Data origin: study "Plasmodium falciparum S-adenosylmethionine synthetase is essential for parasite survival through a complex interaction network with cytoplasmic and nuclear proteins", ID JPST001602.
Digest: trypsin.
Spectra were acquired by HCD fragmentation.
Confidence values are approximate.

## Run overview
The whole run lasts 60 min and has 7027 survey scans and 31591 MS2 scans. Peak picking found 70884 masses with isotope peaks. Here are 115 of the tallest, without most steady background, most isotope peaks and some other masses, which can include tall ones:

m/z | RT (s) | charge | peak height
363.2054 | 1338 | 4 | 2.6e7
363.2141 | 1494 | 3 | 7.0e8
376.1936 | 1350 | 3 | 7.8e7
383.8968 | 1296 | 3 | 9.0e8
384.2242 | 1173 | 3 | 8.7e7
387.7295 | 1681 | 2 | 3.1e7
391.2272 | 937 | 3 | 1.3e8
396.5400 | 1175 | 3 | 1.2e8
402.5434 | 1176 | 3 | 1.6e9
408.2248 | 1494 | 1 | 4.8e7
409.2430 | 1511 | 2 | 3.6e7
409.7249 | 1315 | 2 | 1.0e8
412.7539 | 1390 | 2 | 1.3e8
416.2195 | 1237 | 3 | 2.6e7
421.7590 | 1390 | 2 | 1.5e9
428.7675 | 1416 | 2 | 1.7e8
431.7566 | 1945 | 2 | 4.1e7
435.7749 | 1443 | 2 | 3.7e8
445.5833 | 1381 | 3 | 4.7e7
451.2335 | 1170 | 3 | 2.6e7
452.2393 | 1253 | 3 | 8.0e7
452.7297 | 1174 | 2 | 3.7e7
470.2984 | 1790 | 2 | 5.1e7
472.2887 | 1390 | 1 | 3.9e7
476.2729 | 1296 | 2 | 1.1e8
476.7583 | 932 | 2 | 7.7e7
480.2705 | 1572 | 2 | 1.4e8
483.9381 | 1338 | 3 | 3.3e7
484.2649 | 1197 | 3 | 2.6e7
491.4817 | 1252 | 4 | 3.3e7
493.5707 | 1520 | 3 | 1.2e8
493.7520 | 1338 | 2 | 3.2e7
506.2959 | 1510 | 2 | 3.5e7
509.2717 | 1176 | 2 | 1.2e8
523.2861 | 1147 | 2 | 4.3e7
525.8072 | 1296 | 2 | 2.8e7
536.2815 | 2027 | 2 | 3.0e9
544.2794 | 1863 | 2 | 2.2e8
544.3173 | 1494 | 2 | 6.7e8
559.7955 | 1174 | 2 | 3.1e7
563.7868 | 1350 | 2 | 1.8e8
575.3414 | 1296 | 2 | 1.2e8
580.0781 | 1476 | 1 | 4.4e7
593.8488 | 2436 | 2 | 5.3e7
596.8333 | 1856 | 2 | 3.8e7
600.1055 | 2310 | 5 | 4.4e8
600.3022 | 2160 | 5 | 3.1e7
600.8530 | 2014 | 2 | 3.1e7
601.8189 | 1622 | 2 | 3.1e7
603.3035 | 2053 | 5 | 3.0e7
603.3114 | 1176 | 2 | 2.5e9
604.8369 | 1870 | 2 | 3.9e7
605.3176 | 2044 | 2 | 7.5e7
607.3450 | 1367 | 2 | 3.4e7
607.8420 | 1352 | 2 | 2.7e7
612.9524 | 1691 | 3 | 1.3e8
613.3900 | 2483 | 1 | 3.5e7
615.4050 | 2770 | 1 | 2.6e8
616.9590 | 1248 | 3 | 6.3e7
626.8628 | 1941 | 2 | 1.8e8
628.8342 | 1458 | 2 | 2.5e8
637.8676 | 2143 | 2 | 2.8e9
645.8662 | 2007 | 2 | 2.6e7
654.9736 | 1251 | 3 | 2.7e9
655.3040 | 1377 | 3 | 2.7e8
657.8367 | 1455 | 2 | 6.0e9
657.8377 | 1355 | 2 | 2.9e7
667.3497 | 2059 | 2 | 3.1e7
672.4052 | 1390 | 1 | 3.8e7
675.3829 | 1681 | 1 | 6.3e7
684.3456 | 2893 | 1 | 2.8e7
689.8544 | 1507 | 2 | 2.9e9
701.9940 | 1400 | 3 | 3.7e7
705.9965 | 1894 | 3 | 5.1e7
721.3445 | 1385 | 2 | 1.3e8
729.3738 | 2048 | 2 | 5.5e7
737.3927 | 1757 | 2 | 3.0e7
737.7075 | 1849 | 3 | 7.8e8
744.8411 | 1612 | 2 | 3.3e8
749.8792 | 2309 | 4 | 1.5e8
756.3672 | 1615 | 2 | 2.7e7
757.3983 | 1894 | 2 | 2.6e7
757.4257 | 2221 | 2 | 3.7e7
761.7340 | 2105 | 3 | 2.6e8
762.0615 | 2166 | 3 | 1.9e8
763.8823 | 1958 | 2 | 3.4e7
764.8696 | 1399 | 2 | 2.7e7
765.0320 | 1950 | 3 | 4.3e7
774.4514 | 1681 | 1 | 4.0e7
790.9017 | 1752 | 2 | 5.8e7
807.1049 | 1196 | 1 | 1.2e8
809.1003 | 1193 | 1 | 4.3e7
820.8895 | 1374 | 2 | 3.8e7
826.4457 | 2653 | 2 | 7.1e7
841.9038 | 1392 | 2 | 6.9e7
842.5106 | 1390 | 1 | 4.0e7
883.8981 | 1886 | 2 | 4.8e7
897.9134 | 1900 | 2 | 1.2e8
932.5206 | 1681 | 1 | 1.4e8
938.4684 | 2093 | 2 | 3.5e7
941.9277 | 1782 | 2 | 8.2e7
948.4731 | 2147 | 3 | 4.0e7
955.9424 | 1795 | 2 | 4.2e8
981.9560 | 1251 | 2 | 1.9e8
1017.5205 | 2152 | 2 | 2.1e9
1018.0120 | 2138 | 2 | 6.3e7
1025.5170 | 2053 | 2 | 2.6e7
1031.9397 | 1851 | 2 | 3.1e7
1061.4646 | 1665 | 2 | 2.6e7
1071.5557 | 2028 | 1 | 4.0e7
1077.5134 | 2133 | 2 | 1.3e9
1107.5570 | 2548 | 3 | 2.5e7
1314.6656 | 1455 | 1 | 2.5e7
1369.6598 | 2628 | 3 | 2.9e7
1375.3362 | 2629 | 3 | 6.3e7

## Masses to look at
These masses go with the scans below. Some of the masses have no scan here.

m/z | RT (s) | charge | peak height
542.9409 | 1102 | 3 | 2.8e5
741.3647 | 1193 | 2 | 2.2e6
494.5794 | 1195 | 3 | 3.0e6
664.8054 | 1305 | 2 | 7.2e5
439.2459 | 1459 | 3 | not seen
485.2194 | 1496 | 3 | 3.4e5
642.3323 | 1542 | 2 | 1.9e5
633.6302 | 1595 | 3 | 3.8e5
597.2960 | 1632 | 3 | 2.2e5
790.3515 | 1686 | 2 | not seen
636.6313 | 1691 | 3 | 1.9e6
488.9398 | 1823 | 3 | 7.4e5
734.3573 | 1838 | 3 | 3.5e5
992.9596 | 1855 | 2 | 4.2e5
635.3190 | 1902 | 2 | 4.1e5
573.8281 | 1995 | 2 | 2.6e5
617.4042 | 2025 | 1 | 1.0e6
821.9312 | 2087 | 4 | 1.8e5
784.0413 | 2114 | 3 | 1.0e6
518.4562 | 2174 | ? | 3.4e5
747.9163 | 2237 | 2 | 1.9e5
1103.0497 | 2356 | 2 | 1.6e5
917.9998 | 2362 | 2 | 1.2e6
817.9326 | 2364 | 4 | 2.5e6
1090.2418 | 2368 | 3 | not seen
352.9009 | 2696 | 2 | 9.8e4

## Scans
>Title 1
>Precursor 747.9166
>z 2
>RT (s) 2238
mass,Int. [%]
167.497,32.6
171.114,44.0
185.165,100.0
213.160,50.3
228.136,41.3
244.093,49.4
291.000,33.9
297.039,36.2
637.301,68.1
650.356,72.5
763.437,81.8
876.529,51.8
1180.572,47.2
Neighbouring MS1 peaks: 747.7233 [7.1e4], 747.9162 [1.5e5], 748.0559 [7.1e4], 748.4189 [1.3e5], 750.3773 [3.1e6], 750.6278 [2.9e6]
Assignment: VLYNEILFENIK [90%]
Marked peaks: 185.17 (a2) | 763.44 (y6) | 650.36 (y5) | 876.53 (y7) | 213.16 (b2) | 244.09 (internal-NE) | 228.14 (internal-NI)

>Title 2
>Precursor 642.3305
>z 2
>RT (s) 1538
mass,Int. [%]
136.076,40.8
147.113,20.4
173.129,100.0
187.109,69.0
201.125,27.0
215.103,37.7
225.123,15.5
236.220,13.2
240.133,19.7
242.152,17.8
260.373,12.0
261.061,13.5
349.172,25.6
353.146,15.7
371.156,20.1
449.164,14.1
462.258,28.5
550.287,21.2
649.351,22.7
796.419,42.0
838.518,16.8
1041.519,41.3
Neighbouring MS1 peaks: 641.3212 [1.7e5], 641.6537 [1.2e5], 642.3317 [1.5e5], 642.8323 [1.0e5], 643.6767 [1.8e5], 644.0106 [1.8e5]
Assignment: DVSSVFVSTNTK [90%]
Marked peaks: 187.11 (a2) | 796.42 (y7) | 215.10 (b2) | 649.35 (y6) | 550.29 (y5) | 147.11 (y1) | 371.16 (b4-H2O)

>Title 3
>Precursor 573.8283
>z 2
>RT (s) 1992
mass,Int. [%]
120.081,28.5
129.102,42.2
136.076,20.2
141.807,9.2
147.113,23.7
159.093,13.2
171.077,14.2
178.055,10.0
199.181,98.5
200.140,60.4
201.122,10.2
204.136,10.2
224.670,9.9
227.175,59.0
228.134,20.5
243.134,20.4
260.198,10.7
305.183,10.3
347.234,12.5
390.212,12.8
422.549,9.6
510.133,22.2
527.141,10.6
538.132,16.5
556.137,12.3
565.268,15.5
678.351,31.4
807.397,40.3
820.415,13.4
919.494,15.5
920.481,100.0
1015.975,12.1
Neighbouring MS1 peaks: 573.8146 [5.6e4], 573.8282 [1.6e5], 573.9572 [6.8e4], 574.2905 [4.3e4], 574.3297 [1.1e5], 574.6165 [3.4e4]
Assignment: IIIEIMESAK [99%]
Marked peaks: 920.48 (y8) | 199.18 (a2) | 200.14 (y2-H2O) | 227.18 (b2) | 129.10 (y1-H2O) | 807.40 (y7) | 678.35 (y6) | 147.11 (y1) | 243.13 (internal-IE) | 565.27 (y5) | 305.18 (y3) | 201.12 (y2-NH3)

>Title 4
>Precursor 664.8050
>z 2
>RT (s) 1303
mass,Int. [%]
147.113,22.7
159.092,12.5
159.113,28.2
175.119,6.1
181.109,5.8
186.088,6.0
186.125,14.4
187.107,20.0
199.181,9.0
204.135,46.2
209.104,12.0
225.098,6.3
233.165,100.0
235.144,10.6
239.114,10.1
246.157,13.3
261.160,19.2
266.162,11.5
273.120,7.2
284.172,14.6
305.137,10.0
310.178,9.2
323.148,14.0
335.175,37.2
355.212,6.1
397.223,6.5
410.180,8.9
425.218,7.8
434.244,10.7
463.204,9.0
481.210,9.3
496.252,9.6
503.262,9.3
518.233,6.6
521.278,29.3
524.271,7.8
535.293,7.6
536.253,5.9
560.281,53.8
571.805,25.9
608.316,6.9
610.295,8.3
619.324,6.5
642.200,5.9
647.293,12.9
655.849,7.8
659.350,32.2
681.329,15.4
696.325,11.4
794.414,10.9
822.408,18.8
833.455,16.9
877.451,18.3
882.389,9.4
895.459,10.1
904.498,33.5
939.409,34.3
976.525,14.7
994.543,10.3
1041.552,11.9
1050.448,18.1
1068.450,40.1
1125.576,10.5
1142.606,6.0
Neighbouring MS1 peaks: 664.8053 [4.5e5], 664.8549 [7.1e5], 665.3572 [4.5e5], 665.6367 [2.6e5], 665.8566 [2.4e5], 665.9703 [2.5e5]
Assignment: FIEGGEGDDVYK [99%]
Marked peaks: 233.17 (a2) | 1068.45 (y10) | 939.41 (y9) | 147.11 (y1) | 261.16 (b2) | 1050.45 (y10-H2O) | 696.33 (y6) | 882.39 (y8) | 310.18 (y2) | 524.27 (y4)
Probable co-eluting peptide: SVTHANALTVMGK (2+, m/z 664.85): 187.11 (b2) | 204.14 (y2) | 335.18 (y3) | 425.22 (b4) | 434.24 (y4) | 496.25 (b5) | 535.29 (y5) | 610.30 (b6) | 681.33 (b7) | 794.41 (b8) | 833.46 (y8) | 895.46 (b9) | 904.50 (y9) | 1041.55 (y10) | 1125.58 (b11) | 1142.61 (y11)

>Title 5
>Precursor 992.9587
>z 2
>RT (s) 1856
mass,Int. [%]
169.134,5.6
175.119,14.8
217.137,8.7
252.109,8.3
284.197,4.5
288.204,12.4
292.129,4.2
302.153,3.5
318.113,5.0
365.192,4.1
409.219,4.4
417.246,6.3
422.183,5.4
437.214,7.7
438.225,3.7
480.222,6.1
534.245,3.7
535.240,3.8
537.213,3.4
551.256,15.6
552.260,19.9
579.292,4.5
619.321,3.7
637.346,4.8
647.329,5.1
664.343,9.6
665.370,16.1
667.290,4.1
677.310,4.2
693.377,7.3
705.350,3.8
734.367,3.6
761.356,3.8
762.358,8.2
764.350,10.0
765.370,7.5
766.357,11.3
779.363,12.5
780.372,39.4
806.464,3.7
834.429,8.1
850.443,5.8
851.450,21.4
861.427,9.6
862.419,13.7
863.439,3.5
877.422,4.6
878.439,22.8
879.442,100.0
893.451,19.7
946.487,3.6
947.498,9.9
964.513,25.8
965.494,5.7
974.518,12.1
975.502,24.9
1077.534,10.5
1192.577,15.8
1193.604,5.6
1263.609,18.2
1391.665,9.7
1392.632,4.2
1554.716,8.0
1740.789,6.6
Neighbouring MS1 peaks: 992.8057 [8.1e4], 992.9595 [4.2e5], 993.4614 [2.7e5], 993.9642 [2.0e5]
Assignment: IMGEYQADLSIVQDC(+57.02)SR [99%]
Marked peaks: 1263.61 (y11) | 1192.58 (y10) | 175.12 (y1) | 1077.53 (y9) | 764.35 (y6) | 1391.67 (y12) | 217.14 (a2) | 1554.72 (y13) | 1740.79 (y15) | 422.18 (y3) | 877.42 (y7) | 302.15 (b3) | 537.21 (y4)

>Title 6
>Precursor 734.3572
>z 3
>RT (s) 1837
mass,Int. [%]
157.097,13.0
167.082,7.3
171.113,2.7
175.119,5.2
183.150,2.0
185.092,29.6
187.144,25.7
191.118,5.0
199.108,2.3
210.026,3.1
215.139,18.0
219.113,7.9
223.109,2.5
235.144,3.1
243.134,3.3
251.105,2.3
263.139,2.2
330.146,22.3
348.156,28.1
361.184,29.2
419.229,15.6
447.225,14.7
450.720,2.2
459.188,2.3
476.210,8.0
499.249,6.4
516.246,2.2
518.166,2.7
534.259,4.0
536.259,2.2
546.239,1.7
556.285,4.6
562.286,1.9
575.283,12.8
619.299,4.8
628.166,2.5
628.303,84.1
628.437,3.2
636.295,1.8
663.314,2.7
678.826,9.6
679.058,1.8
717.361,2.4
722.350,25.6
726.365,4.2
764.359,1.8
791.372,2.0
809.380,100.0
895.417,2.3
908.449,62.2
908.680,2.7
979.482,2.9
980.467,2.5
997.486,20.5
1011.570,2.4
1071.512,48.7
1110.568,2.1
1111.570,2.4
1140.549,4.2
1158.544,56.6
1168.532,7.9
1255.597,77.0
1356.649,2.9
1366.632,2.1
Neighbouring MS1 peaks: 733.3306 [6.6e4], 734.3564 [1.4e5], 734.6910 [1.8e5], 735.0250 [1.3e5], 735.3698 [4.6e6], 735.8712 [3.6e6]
Assignment: FAIENNC(+57.02)EILPC(+57.02)ALHGTNK [85%] / another sequence or form [15%]
Marked peaks: 997.49 (y9) | 419.23 (y4) | 575.28 (b5) | 219.11 (b2) | 499.25 (y9²⁺) | 191.12 (a2) | 556.29 (y5) | 979.48 (y9-H2O) | 980.47 (y9-NH3) | 1111.57 (y10+i) | 450.72 (y8²⁺) | 1110.57 (y10)

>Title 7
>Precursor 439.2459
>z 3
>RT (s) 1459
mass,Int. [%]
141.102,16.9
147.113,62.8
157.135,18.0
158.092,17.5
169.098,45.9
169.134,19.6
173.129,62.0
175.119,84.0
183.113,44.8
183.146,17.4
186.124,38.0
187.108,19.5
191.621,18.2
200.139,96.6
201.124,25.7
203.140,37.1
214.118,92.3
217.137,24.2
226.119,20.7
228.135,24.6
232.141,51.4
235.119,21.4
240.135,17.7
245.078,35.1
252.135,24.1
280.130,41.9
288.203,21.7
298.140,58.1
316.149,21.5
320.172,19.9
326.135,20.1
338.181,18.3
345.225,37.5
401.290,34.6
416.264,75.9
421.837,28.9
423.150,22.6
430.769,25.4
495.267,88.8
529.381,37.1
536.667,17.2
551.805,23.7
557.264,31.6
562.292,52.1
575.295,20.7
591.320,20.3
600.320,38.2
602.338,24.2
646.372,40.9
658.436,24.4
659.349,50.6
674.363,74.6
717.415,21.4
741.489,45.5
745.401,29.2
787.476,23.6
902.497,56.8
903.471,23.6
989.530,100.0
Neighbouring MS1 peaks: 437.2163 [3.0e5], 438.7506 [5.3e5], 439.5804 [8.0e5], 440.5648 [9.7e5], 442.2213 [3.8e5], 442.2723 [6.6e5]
Assignment: VNLSDEEKIIR [99%]
Marked peaks: 989.53 (y8) | 214.12 (b2) | 495.27 (y8²⁺) | 175.12 (y1) | 298.14 (internal-LSD-H2O) | 902.50 (y7) | 600.32 (y10-NH3²⁺) | 186.12 (a2) | 529.38 (y4) | 401.29 (y3) | 658.44 (y5) | 551.81 (y9²⁺) | 787.48 (y6) | 288.20 (y2) | 316.15 (internal-LSD) | 158.09 (y1-NH3)

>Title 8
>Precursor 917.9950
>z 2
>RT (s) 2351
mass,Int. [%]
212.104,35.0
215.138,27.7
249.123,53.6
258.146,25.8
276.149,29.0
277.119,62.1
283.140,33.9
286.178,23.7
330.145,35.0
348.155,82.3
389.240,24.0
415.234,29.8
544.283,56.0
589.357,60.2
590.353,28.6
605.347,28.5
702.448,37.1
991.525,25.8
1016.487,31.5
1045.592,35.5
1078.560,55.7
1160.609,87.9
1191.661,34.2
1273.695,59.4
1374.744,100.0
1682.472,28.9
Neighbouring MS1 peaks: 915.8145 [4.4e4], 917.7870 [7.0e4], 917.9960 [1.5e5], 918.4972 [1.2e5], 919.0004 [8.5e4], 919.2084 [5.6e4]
Assignment: EFALTLDSQQISLLEK [99%]
Marked peaks: 1374.74 (y12) | 1160.61 (y10) | 348.16 (b3) | 277.12 (b2) | 589.36 (y5) | 1273.70 (y11) | 544.28 (b5-H2O) | 249.12 (a2) | 702.45 (y6) | 1045.59 (y9) | 330.15 (b3-H2O) | 215.14 (internal-LT) | 258.15 (y2-H2O) | 389.24 (y3) | 286.18 (internal-ALT)

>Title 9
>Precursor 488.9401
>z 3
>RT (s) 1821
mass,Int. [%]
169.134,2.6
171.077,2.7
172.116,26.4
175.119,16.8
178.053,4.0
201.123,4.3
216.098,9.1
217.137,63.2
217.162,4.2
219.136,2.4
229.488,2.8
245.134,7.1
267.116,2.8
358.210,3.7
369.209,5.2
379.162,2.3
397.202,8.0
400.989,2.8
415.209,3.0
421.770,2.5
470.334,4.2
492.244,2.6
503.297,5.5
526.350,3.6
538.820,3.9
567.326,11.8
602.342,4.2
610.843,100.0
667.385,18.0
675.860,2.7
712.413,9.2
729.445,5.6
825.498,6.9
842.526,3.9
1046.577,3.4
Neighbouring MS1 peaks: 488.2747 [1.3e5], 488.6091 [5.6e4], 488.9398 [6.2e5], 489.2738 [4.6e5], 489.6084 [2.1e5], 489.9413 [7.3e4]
Assignment: MISGAYLGEIVRR [99%]
Marked peaks: 610.84 (y11²⁺) | 217.14 (a2) | 667.39 (y12²⁺) | 175.12 (y1) | 567.33 (y10²⁺) | 712.41 (y6-NH3) | 216.10 (internal-SGA) | 245.13 (b2) | 825.50 (y7-NH3) | 729.45 (y6) | 503.30 (y8²⁺) | 201.12 (internal-IS) | 842.53 (y7) | 538.82 (y9²⁺) | 526.35 (y4-NH3) | 421.77 (y7²⁺) | 379.16 (internal-SGAY)

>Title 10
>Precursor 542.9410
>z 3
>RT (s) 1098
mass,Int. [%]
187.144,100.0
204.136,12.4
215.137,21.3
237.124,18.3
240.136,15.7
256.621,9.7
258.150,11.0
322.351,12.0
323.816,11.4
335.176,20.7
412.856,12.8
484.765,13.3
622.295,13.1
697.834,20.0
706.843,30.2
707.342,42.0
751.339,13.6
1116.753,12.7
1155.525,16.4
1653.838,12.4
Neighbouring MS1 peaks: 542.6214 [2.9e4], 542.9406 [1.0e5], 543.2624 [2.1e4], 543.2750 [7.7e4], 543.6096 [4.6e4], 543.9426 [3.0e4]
Assignment: TIEKFEKESAEMGK [90%]
Marked peaks: 187.14 (a2) | 707.34 (y12²⁺+i) | 706.84 (y12²⁺) | 215.14 (b2) | 335.18 (y3) | 697.83 (y12-H2O²⁺) | 1155.53 (y10) | 751.34 (y7) | 622.30 (y6) | 204.14 (y2)

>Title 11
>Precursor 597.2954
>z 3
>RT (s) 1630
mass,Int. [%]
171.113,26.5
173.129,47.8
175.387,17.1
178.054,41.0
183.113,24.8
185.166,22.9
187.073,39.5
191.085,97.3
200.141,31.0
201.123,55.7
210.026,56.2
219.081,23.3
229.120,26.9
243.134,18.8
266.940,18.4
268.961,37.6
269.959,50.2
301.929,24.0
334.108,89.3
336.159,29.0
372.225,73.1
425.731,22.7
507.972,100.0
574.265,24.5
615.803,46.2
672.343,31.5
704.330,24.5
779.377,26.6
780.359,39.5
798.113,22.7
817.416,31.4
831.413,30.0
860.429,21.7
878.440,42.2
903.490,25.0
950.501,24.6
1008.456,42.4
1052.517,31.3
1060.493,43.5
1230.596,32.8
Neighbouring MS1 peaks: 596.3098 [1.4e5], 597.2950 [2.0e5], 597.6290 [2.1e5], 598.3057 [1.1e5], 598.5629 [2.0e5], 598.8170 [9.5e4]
Assignment: SMDLIGLNDDESKPQK [90%]
Marked peaks: 191.09 (a2) | 334.11 (b3) | 372.23 (y3) | 615.80 (y11²⁺) | 1060.49 (y9) | 1230.60 (y11) | 672.34 (y12²⁺) | 831.41 (y7) | 219.08 (b2)

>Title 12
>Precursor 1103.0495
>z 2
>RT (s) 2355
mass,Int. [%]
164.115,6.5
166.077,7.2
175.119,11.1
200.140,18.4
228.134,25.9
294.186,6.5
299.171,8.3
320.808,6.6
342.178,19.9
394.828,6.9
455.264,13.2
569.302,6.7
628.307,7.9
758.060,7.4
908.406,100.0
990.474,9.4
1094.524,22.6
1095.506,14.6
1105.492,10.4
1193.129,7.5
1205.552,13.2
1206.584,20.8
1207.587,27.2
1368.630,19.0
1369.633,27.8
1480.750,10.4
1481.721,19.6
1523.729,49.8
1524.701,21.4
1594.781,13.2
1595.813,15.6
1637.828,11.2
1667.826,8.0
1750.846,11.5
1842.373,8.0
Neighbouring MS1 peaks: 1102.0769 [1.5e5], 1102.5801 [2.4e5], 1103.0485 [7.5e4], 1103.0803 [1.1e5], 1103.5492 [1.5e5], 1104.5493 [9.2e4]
Assignment: NINLNIGC(+57.02)VISVPC(+57.02)NFSQR [99%]
Marked peaks: 908.41 (y7) | 1523.73 (y13) | 1207.59 (y10) | 228.13 (b2) | 1094.52 (y9) | 342.18 (b3) | 200.14 (a2) | 455.26 (b4) | 1750.85 (y15) | 175.12 (y1) | 569.30 (b5)

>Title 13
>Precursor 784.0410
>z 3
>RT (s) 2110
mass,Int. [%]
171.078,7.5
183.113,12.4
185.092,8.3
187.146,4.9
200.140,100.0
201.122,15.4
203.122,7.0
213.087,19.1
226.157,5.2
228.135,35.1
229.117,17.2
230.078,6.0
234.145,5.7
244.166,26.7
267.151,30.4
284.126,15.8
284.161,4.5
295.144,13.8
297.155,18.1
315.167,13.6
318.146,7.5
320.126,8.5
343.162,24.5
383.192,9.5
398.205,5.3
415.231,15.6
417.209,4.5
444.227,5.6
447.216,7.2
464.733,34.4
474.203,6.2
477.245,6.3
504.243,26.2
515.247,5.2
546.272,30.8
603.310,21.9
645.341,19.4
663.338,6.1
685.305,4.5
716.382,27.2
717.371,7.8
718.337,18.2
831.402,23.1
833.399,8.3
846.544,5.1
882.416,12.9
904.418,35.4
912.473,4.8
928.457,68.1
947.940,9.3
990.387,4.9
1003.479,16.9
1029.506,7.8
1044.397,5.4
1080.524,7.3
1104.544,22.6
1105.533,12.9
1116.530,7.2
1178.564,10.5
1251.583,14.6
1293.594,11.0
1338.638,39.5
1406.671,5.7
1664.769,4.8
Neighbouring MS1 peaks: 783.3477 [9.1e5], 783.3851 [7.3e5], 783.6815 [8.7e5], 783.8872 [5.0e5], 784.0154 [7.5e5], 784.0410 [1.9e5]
Assignment: IDNLMVEELDGSKNEWGWSK [90%]
Marked peaks: 343.16 (b3) | 229.12 (b2) | 201.12 (a2) | 315.17 (a3) | 882.42 (y15²⁺) | 1293.59 (y11) | 1178.56 (y10) | 947.94 (y16²⁺) | 477.25 (y4) | 234.15 (y2) | 1406.67 (y12) | 1664.77 (y14)
Probable co-eluting peptide: NISFTVWDVGGQDK (2+, m/z 783.38): 228.14 (b2) | 504.24 (y5) | 603.31 (y6) | 718.34 (y7) | 904.42 (y8) | 1338.64 (y12)

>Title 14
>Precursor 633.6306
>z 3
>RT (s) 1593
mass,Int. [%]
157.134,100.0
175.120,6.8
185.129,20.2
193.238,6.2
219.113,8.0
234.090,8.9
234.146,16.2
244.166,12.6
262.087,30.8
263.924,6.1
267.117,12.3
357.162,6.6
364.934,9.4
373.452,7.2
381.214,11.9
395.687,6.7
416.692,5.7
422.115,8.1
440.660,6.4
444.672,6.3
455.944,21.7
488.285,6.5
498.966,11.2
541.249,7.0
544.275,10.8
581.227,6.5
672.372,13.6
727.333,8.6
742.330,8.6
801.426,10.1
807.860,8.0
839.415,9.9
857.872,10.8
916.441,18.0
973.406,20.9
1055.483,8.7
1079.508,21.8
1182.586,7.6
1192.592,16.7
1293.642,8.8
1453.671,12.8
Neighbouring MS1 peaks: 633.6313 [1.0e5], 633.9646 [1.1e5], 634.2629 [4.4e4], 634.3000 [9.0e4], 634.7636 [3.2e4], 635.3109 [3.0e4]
Assignment: AITC(+57.02)C(+57.02)TLYDEKYFSK [99%]
Marked peaks: 157.13 (a2) | 262.09 (internal-TC(+57.02)) | 1079.51 (y8) | 185.13 (b2) | 916.44 (y7) | 1192.59 (y9) | 234.15 (y2) | 672.37 (y5) | 1453.67 (y11) | 381.21 (y3) | 544.28 (y4) | 857.87 (y13²⁺) | 801.43 (y6) | 234.09 (internal-TC(+57.02)-CO) | 1293.64 (y10) | 727.33 (y11²⁺) | 422.12 (internal-TC(+57.02)C(+57.02))

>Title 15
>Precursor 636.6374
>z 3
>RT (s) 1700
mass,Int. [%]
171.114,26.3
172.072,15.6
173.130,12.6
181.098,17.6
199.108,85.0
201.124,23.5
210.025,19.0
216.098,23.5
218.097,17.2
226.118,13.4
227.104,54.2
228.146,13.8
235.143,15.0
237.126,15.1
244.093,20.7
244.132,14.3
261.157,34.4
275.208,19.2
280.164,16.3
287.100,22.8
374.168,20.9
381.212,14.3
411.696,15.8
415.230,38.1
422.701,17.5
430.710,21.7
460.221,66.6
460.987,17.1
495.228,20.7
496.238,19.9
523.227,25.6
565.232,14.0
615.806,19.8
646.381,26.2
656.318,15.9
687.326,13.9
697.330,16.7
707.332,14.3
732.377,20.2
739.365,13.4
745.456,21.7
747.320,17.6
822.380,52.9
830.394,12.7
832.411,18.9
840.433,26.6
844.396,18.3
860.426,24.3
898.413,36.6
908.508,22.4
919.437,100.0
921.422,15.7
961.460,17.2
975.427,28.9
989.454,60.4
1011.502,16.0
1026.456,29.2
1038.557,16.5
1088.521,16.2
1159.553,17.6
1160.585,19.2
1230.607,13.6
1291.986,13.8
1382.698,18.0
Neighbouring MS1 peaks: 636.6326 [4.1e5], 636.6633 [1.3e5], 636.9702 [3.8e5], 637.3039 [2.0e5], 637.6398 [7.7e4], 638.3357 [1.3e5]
Assignment: IGNETYAALMHYEPNGK [90%]
Marked peaks: 415.23 (y4) | 975.43 (y8) | 171.11 (b2) | 615.81 (y11²⁺) | 844.40 (y7) | 1159.55 (y10) | 422.70 (y7²⁺) | 697.33 (y12²⁺) | 1088.52 (y9) | 707.33 (y6) | 1230.61 (y11)

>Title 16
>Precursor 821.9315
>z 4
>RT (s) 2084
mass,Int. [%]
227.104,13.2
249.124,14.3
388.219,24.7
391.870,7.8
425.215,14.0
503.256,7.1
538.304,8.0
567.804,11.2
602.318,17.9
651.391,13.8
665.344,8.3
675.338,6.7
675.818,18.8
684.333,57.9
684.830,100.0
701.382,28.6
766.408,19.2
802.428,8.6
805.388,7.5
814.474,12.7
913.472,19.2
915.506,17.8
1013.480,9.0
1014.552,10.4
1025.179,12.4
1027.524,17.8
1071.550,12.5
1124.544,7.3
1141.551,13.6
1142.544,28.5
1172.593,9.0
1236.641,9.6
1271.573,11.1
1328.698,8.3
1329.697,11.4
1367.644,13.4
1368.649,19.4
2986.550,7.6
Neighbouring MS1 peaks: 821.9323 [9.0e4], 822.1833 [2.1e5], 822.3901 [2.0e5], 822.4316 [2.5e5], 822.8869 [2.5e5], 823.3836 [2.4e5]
Assignment: VINDRFGIVEGLM(+15.99)TTVHASTANQLVVDGPSK [60%] / another sequence or form [40%]
Marked peaks: 701.38 (y7) | 388.22 (y4) | 602.32 (y6) | 915.51 (b8) | 814.47 (y8) | 1071.55 (y21²⁺) | 802.43 (b7)
Probable co-eluting peptide: EFPENNFDLIYSR (2+, m/z 822.39): 425.22 (y3) | 538.30 (y4) | 766.41 (y6) | 1027.52 (y8)

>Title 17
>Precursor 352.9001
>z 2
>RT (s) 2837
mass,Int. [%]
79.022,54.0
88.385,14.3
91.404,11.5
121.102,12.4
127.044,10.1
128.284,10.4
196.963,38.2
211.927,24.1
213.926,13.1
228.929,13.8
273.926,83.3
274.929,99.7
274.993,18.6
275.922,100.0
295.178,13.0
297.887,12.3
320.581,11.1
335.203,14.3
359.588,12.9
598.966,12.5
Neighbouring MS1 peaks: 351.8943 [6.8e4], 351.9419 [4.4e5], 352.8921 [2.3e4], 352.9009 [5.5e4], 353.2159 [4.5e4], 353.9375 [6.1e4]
Assignment: no reliable match

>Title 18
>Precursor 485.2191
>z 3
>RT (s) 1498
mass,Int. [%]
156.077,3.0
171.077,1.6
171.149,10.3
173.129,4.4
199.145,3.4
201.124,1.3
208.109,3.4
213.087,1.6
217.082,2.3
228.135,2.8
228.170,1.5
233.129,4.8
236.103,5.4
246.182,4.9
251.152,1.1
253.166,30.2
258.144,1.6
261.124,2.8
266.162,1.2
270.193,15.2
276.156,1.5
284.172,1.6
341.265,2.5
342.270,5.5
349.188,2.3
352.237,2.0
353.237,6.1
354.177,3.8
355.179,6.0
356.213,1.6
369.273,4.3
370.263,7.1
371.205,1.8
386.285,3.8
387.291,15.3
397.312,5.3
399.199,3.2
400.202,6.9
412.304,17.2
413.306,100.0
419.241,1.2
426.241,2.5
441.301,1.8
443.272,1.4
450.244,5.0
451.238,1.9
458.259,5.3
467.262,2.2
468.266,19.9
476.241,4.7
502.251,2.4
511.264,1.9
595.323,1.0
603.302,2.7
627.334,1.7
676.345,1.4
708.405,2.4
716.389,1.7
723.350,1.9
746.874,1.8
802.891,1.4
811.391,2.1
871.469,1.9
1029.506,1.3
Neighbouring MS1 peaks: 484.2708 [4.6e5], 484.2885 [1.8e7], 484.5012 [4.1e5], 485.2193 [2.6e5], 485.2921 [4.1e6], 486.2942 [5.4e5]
Assignment: none found

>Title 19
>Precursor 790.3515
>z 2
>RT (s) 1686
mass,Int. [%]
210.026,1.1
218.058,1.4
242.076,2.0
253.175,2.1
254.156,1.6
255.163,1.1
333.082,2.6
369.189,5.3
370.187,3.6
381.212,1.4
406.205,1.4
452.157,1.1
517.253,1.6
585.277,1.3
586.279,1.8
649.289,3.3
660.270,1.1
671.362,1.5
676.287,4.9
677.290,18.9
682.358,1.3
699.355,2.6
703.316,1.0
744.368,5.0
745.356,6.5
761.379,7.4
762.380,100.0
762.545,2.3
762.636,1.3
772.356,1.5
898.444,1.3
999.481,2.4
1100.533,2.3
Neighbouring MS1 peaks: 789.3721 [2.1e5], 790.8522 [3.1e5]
Assignment: GC(+57.02)DFTTSESTIFSK [90%]
Marked peaks: 333.08 (b3) | 999.48 (y9) | 1100.53 (y10) | 381.21 (y3) | 406.21 (y7²⁺) | 218.06 (b2) | 682.36 (y6) | 898.44 (y8)

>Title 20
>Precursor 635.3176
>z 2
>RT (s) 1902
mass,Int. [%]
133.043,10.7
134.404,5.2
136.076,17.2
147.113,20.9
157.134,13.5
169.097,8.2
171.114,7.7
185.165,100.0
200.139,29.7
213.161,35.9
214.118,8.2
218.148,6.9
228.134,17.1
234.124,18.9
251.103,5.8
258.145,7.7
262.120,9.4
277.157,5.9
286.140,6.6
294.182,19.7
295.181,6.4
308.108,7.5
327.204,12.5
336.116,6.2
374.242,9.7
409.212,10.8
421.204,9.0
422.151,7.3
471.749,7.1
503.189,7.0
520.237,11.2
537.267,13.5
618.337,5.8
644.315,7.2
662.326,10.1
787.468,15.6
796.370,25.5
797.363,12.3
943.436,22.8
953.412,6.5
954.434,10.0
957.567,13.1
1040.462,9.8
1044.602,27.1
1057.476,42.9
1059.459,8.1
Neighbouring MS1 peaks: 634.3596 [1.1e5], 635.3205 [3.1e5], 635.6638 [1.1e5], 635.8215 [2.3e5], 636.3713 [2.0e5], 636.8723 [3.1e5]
Assignment: LVNFC(+57.02)VQDFK [99%]
Marked peaks: 185.17 (a2) | 1057.48 (y8) | 213.16 (b2) | 200.14 (internal-VQ-CO) | 796.37 (y6) | 943.44 (y7) | 147.11 (y1) | 294.18 (y2) | 234.12 (internal-NF-CO) | 228.13 (internal-VQ) | 537.27 (y4) | 327.20 (b3) | 520.24 (y4-NH3) | 409.21 (y3) | 133.04 (immonium C(cam)) | 1040.46 (y8-NH3) | 262.12 (internal-NF) | 214.12 (internal-VN) | 308.11 (internal-FC(+57.02)) | 422.15 (internal-NFC(+57.02)) | 503.19 (internal-C(+57.02)VQD) | 277.16 (y2-NH3)

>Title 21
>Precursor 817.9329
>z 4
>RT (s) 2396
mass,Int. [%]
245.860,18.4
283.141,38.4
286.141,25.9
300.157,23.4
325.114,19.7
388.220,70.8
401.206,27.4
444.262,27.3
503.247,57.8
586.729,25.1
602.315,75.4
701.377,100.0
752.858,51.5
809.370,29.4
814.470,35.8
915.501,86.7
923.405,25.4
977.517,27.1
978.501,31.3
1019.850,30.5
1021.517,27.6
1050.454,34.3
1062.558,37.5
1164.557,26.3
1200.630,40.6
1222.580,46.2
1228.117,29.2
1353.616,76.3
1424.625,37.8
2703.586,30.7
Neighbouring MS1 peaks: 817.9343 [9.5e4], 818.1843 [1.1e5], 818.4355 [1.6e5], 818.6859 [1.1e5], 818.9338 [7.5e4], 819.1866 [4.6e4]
Assignment: VINDRFGIVEGLMTTVHASTANQLVVDGPSK [90%]
Marked peaks: 701.38 (y7) | 915.50 (b8) | 602.32 (y6) | 388.22 (y4) | 503.25 (y5) | 1200.63 (b11) | 1062.56 (b20-H2O²⁺) | 814.47 (y8) | 978.50 (y19²⁺) | 1228.12 (b23²⁺) | 977.52 (b18²⁺) | 286.14 (internal-VEG) | 300.16 (internal-EGL)

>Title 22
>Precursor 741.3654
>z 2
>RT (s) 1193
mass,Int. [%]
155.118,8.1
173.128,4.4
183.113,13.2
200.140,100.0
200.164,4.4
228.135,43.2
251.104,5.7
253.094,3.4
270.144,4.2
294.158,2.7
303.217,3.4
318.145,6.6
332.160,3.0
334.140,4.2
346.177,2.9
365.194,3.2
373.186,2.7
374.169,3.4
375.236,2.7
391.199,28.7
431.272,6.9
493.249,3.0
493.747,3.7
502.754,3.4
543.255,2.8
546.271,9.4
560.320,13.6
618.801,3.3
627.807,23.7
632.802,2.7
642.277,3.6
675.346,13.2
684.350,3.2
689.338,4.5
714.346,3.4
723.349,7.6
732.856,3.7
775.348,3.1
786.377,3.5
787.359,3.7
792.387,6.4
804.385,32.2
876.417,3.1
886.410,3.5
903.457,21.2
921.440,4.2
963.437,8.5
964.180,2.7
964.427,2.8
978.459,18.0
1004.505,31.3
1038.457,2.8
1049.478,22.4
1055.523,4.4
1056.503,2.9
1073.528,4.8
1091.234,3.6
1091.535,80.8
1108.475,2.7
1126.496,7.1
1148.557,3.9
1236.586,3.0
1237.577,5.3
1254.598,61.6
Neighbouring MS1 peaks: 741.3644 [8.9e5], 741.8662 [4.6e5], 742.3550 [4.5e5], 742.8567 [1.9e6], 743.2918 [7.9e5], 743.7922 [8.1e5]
Assignment: NLYSTVEDEQRK [99%]
Marked peaks: 200.14 (a2) | 1091.54 (y9) | 1254.60 (y10) | 228.14 (b2) | 804.39 (y6) | 1004.51 (y8) | 391.20 (b3) | 627.81 (y10²⁺) | 903.46 (y7) | 560.32 (y4) | 675.35 (y5) | 546.27 (y9²⁺) | 431.27 (y3) | 251.10 (internal-YS) | 1237.58 (y10-NH3) | 1073.53 (y9-H2O) | 493.75 (y8-H2O²⁺) | 732.86 (precursor-NH3²⁺) | 787.36 (y6-NH3) | 786.38 (y6-H2O) | 502.75 (y8²⁺) | 303.22 (y2) | 374.17 (b3-NH3) | 618.80 (y10-H2O²⁺) | 684.35 (y11²⁺) | 1236.59 (y10-H2O) | 373.19 (b3-H2O)

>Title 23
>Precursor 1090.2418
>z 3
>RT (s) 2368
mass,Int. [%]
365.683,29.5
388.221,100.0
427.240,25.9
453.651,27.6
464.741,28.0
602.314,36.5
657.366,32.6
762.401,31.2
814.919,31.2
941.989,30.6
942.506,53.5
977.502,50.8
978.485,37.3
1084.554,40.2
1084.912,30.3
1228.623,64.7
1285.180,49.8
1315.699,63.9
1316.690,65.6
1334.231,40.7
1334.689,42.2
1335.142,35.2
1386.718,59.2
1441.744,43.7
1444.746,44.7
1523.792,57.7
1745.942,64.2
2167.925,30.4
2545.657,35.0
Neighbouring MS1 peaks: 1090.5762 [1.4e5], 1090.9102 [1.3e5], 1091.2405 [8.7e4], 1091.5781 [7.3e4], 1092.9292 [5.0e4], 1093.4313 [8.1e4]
Same neutral mass as scan 21, in a different charge state and at about the same time. The peaks in common include that scan's b18²⁺, y4, y6 and y19²⁺.
Assignment: VINDRFGIVEGLMTTVHASTANQLVVDGPSK [60%] / another sequence or form [40%]
Marked peaks: 388.22 (y4) | 1745.94 (b16) | 1315.70 (y13) | 1386.72 (y14) | 1523.79 (y15) | 977.50 (b18²⁺) | 1444.75 (b13) | 1084.55 (precursor-NH3³⁺) | 978.49 (y19²⁺) | 602.31 (y6) | 657.37 (b12²⁺) | 762.40 (y15²⁺) | 814.92 (b15-H2O²⁺) | 941.99 (b17²⁺)

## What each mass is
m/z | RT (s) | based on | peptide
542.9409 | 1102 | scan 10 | TIEKFEKESAEMGK
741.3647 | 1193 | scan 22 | NLYSTVEDEQRK
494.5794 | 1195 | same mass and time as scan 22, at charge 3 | NLYSTVEDEQRK
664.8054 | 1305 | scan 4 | FIEGGEGDDVYK
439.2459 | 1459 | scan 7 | VNLSDEEKIIR
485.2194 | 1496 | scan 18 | no label
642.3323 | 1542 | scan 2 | DVSSVFVSTNTK
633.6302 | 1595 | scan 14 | AITC(+57.02)C(+57.02)TLYDEKYFSK
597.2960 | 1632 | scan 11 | SMDLIGLNDDESKPQK
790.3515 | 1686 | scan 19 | GC(+57.02)DFTTSESTIFSK
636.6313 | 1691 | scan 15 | IGNETYAALMHYEPNGK
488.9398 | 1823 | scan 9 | MISGAYLGEIVRR
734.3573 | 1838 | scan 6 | FAIENNC(+57.02)EILPC(+57.02)ALHGTNK
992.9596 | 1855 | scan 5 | IMGEYQADLSIVQDC(+57.02)SR
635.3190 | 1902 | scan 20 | LVNFC(+57.02)VQDFK
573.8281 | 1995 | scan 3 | IIIEIMESAK
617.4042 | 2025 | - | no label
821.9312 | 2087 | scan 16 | VINDRFGIVEGLM(+15.99)TTVHASTANQLVVDGPSK (uncertain)
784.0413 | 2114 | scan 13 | IDNLMVEELDGSKNEWGWSK
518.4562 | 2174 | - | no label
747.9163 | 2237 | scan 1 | VLYNEILFENIK
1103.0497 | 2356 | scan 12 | NINLNIGC(+57.02)VISVPC(+57.02)NFSQR
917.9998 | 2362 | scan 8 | EFALTLDSQQISLLEK
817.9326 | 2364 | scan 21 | VINDRFGIVEGLMTTVHASTANQLVVDGPSK
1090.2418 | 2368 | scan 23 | VINDRFGIVEGLMTTVHASTANQLVVDGPSK (uncertain)
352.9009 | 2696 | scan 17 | no label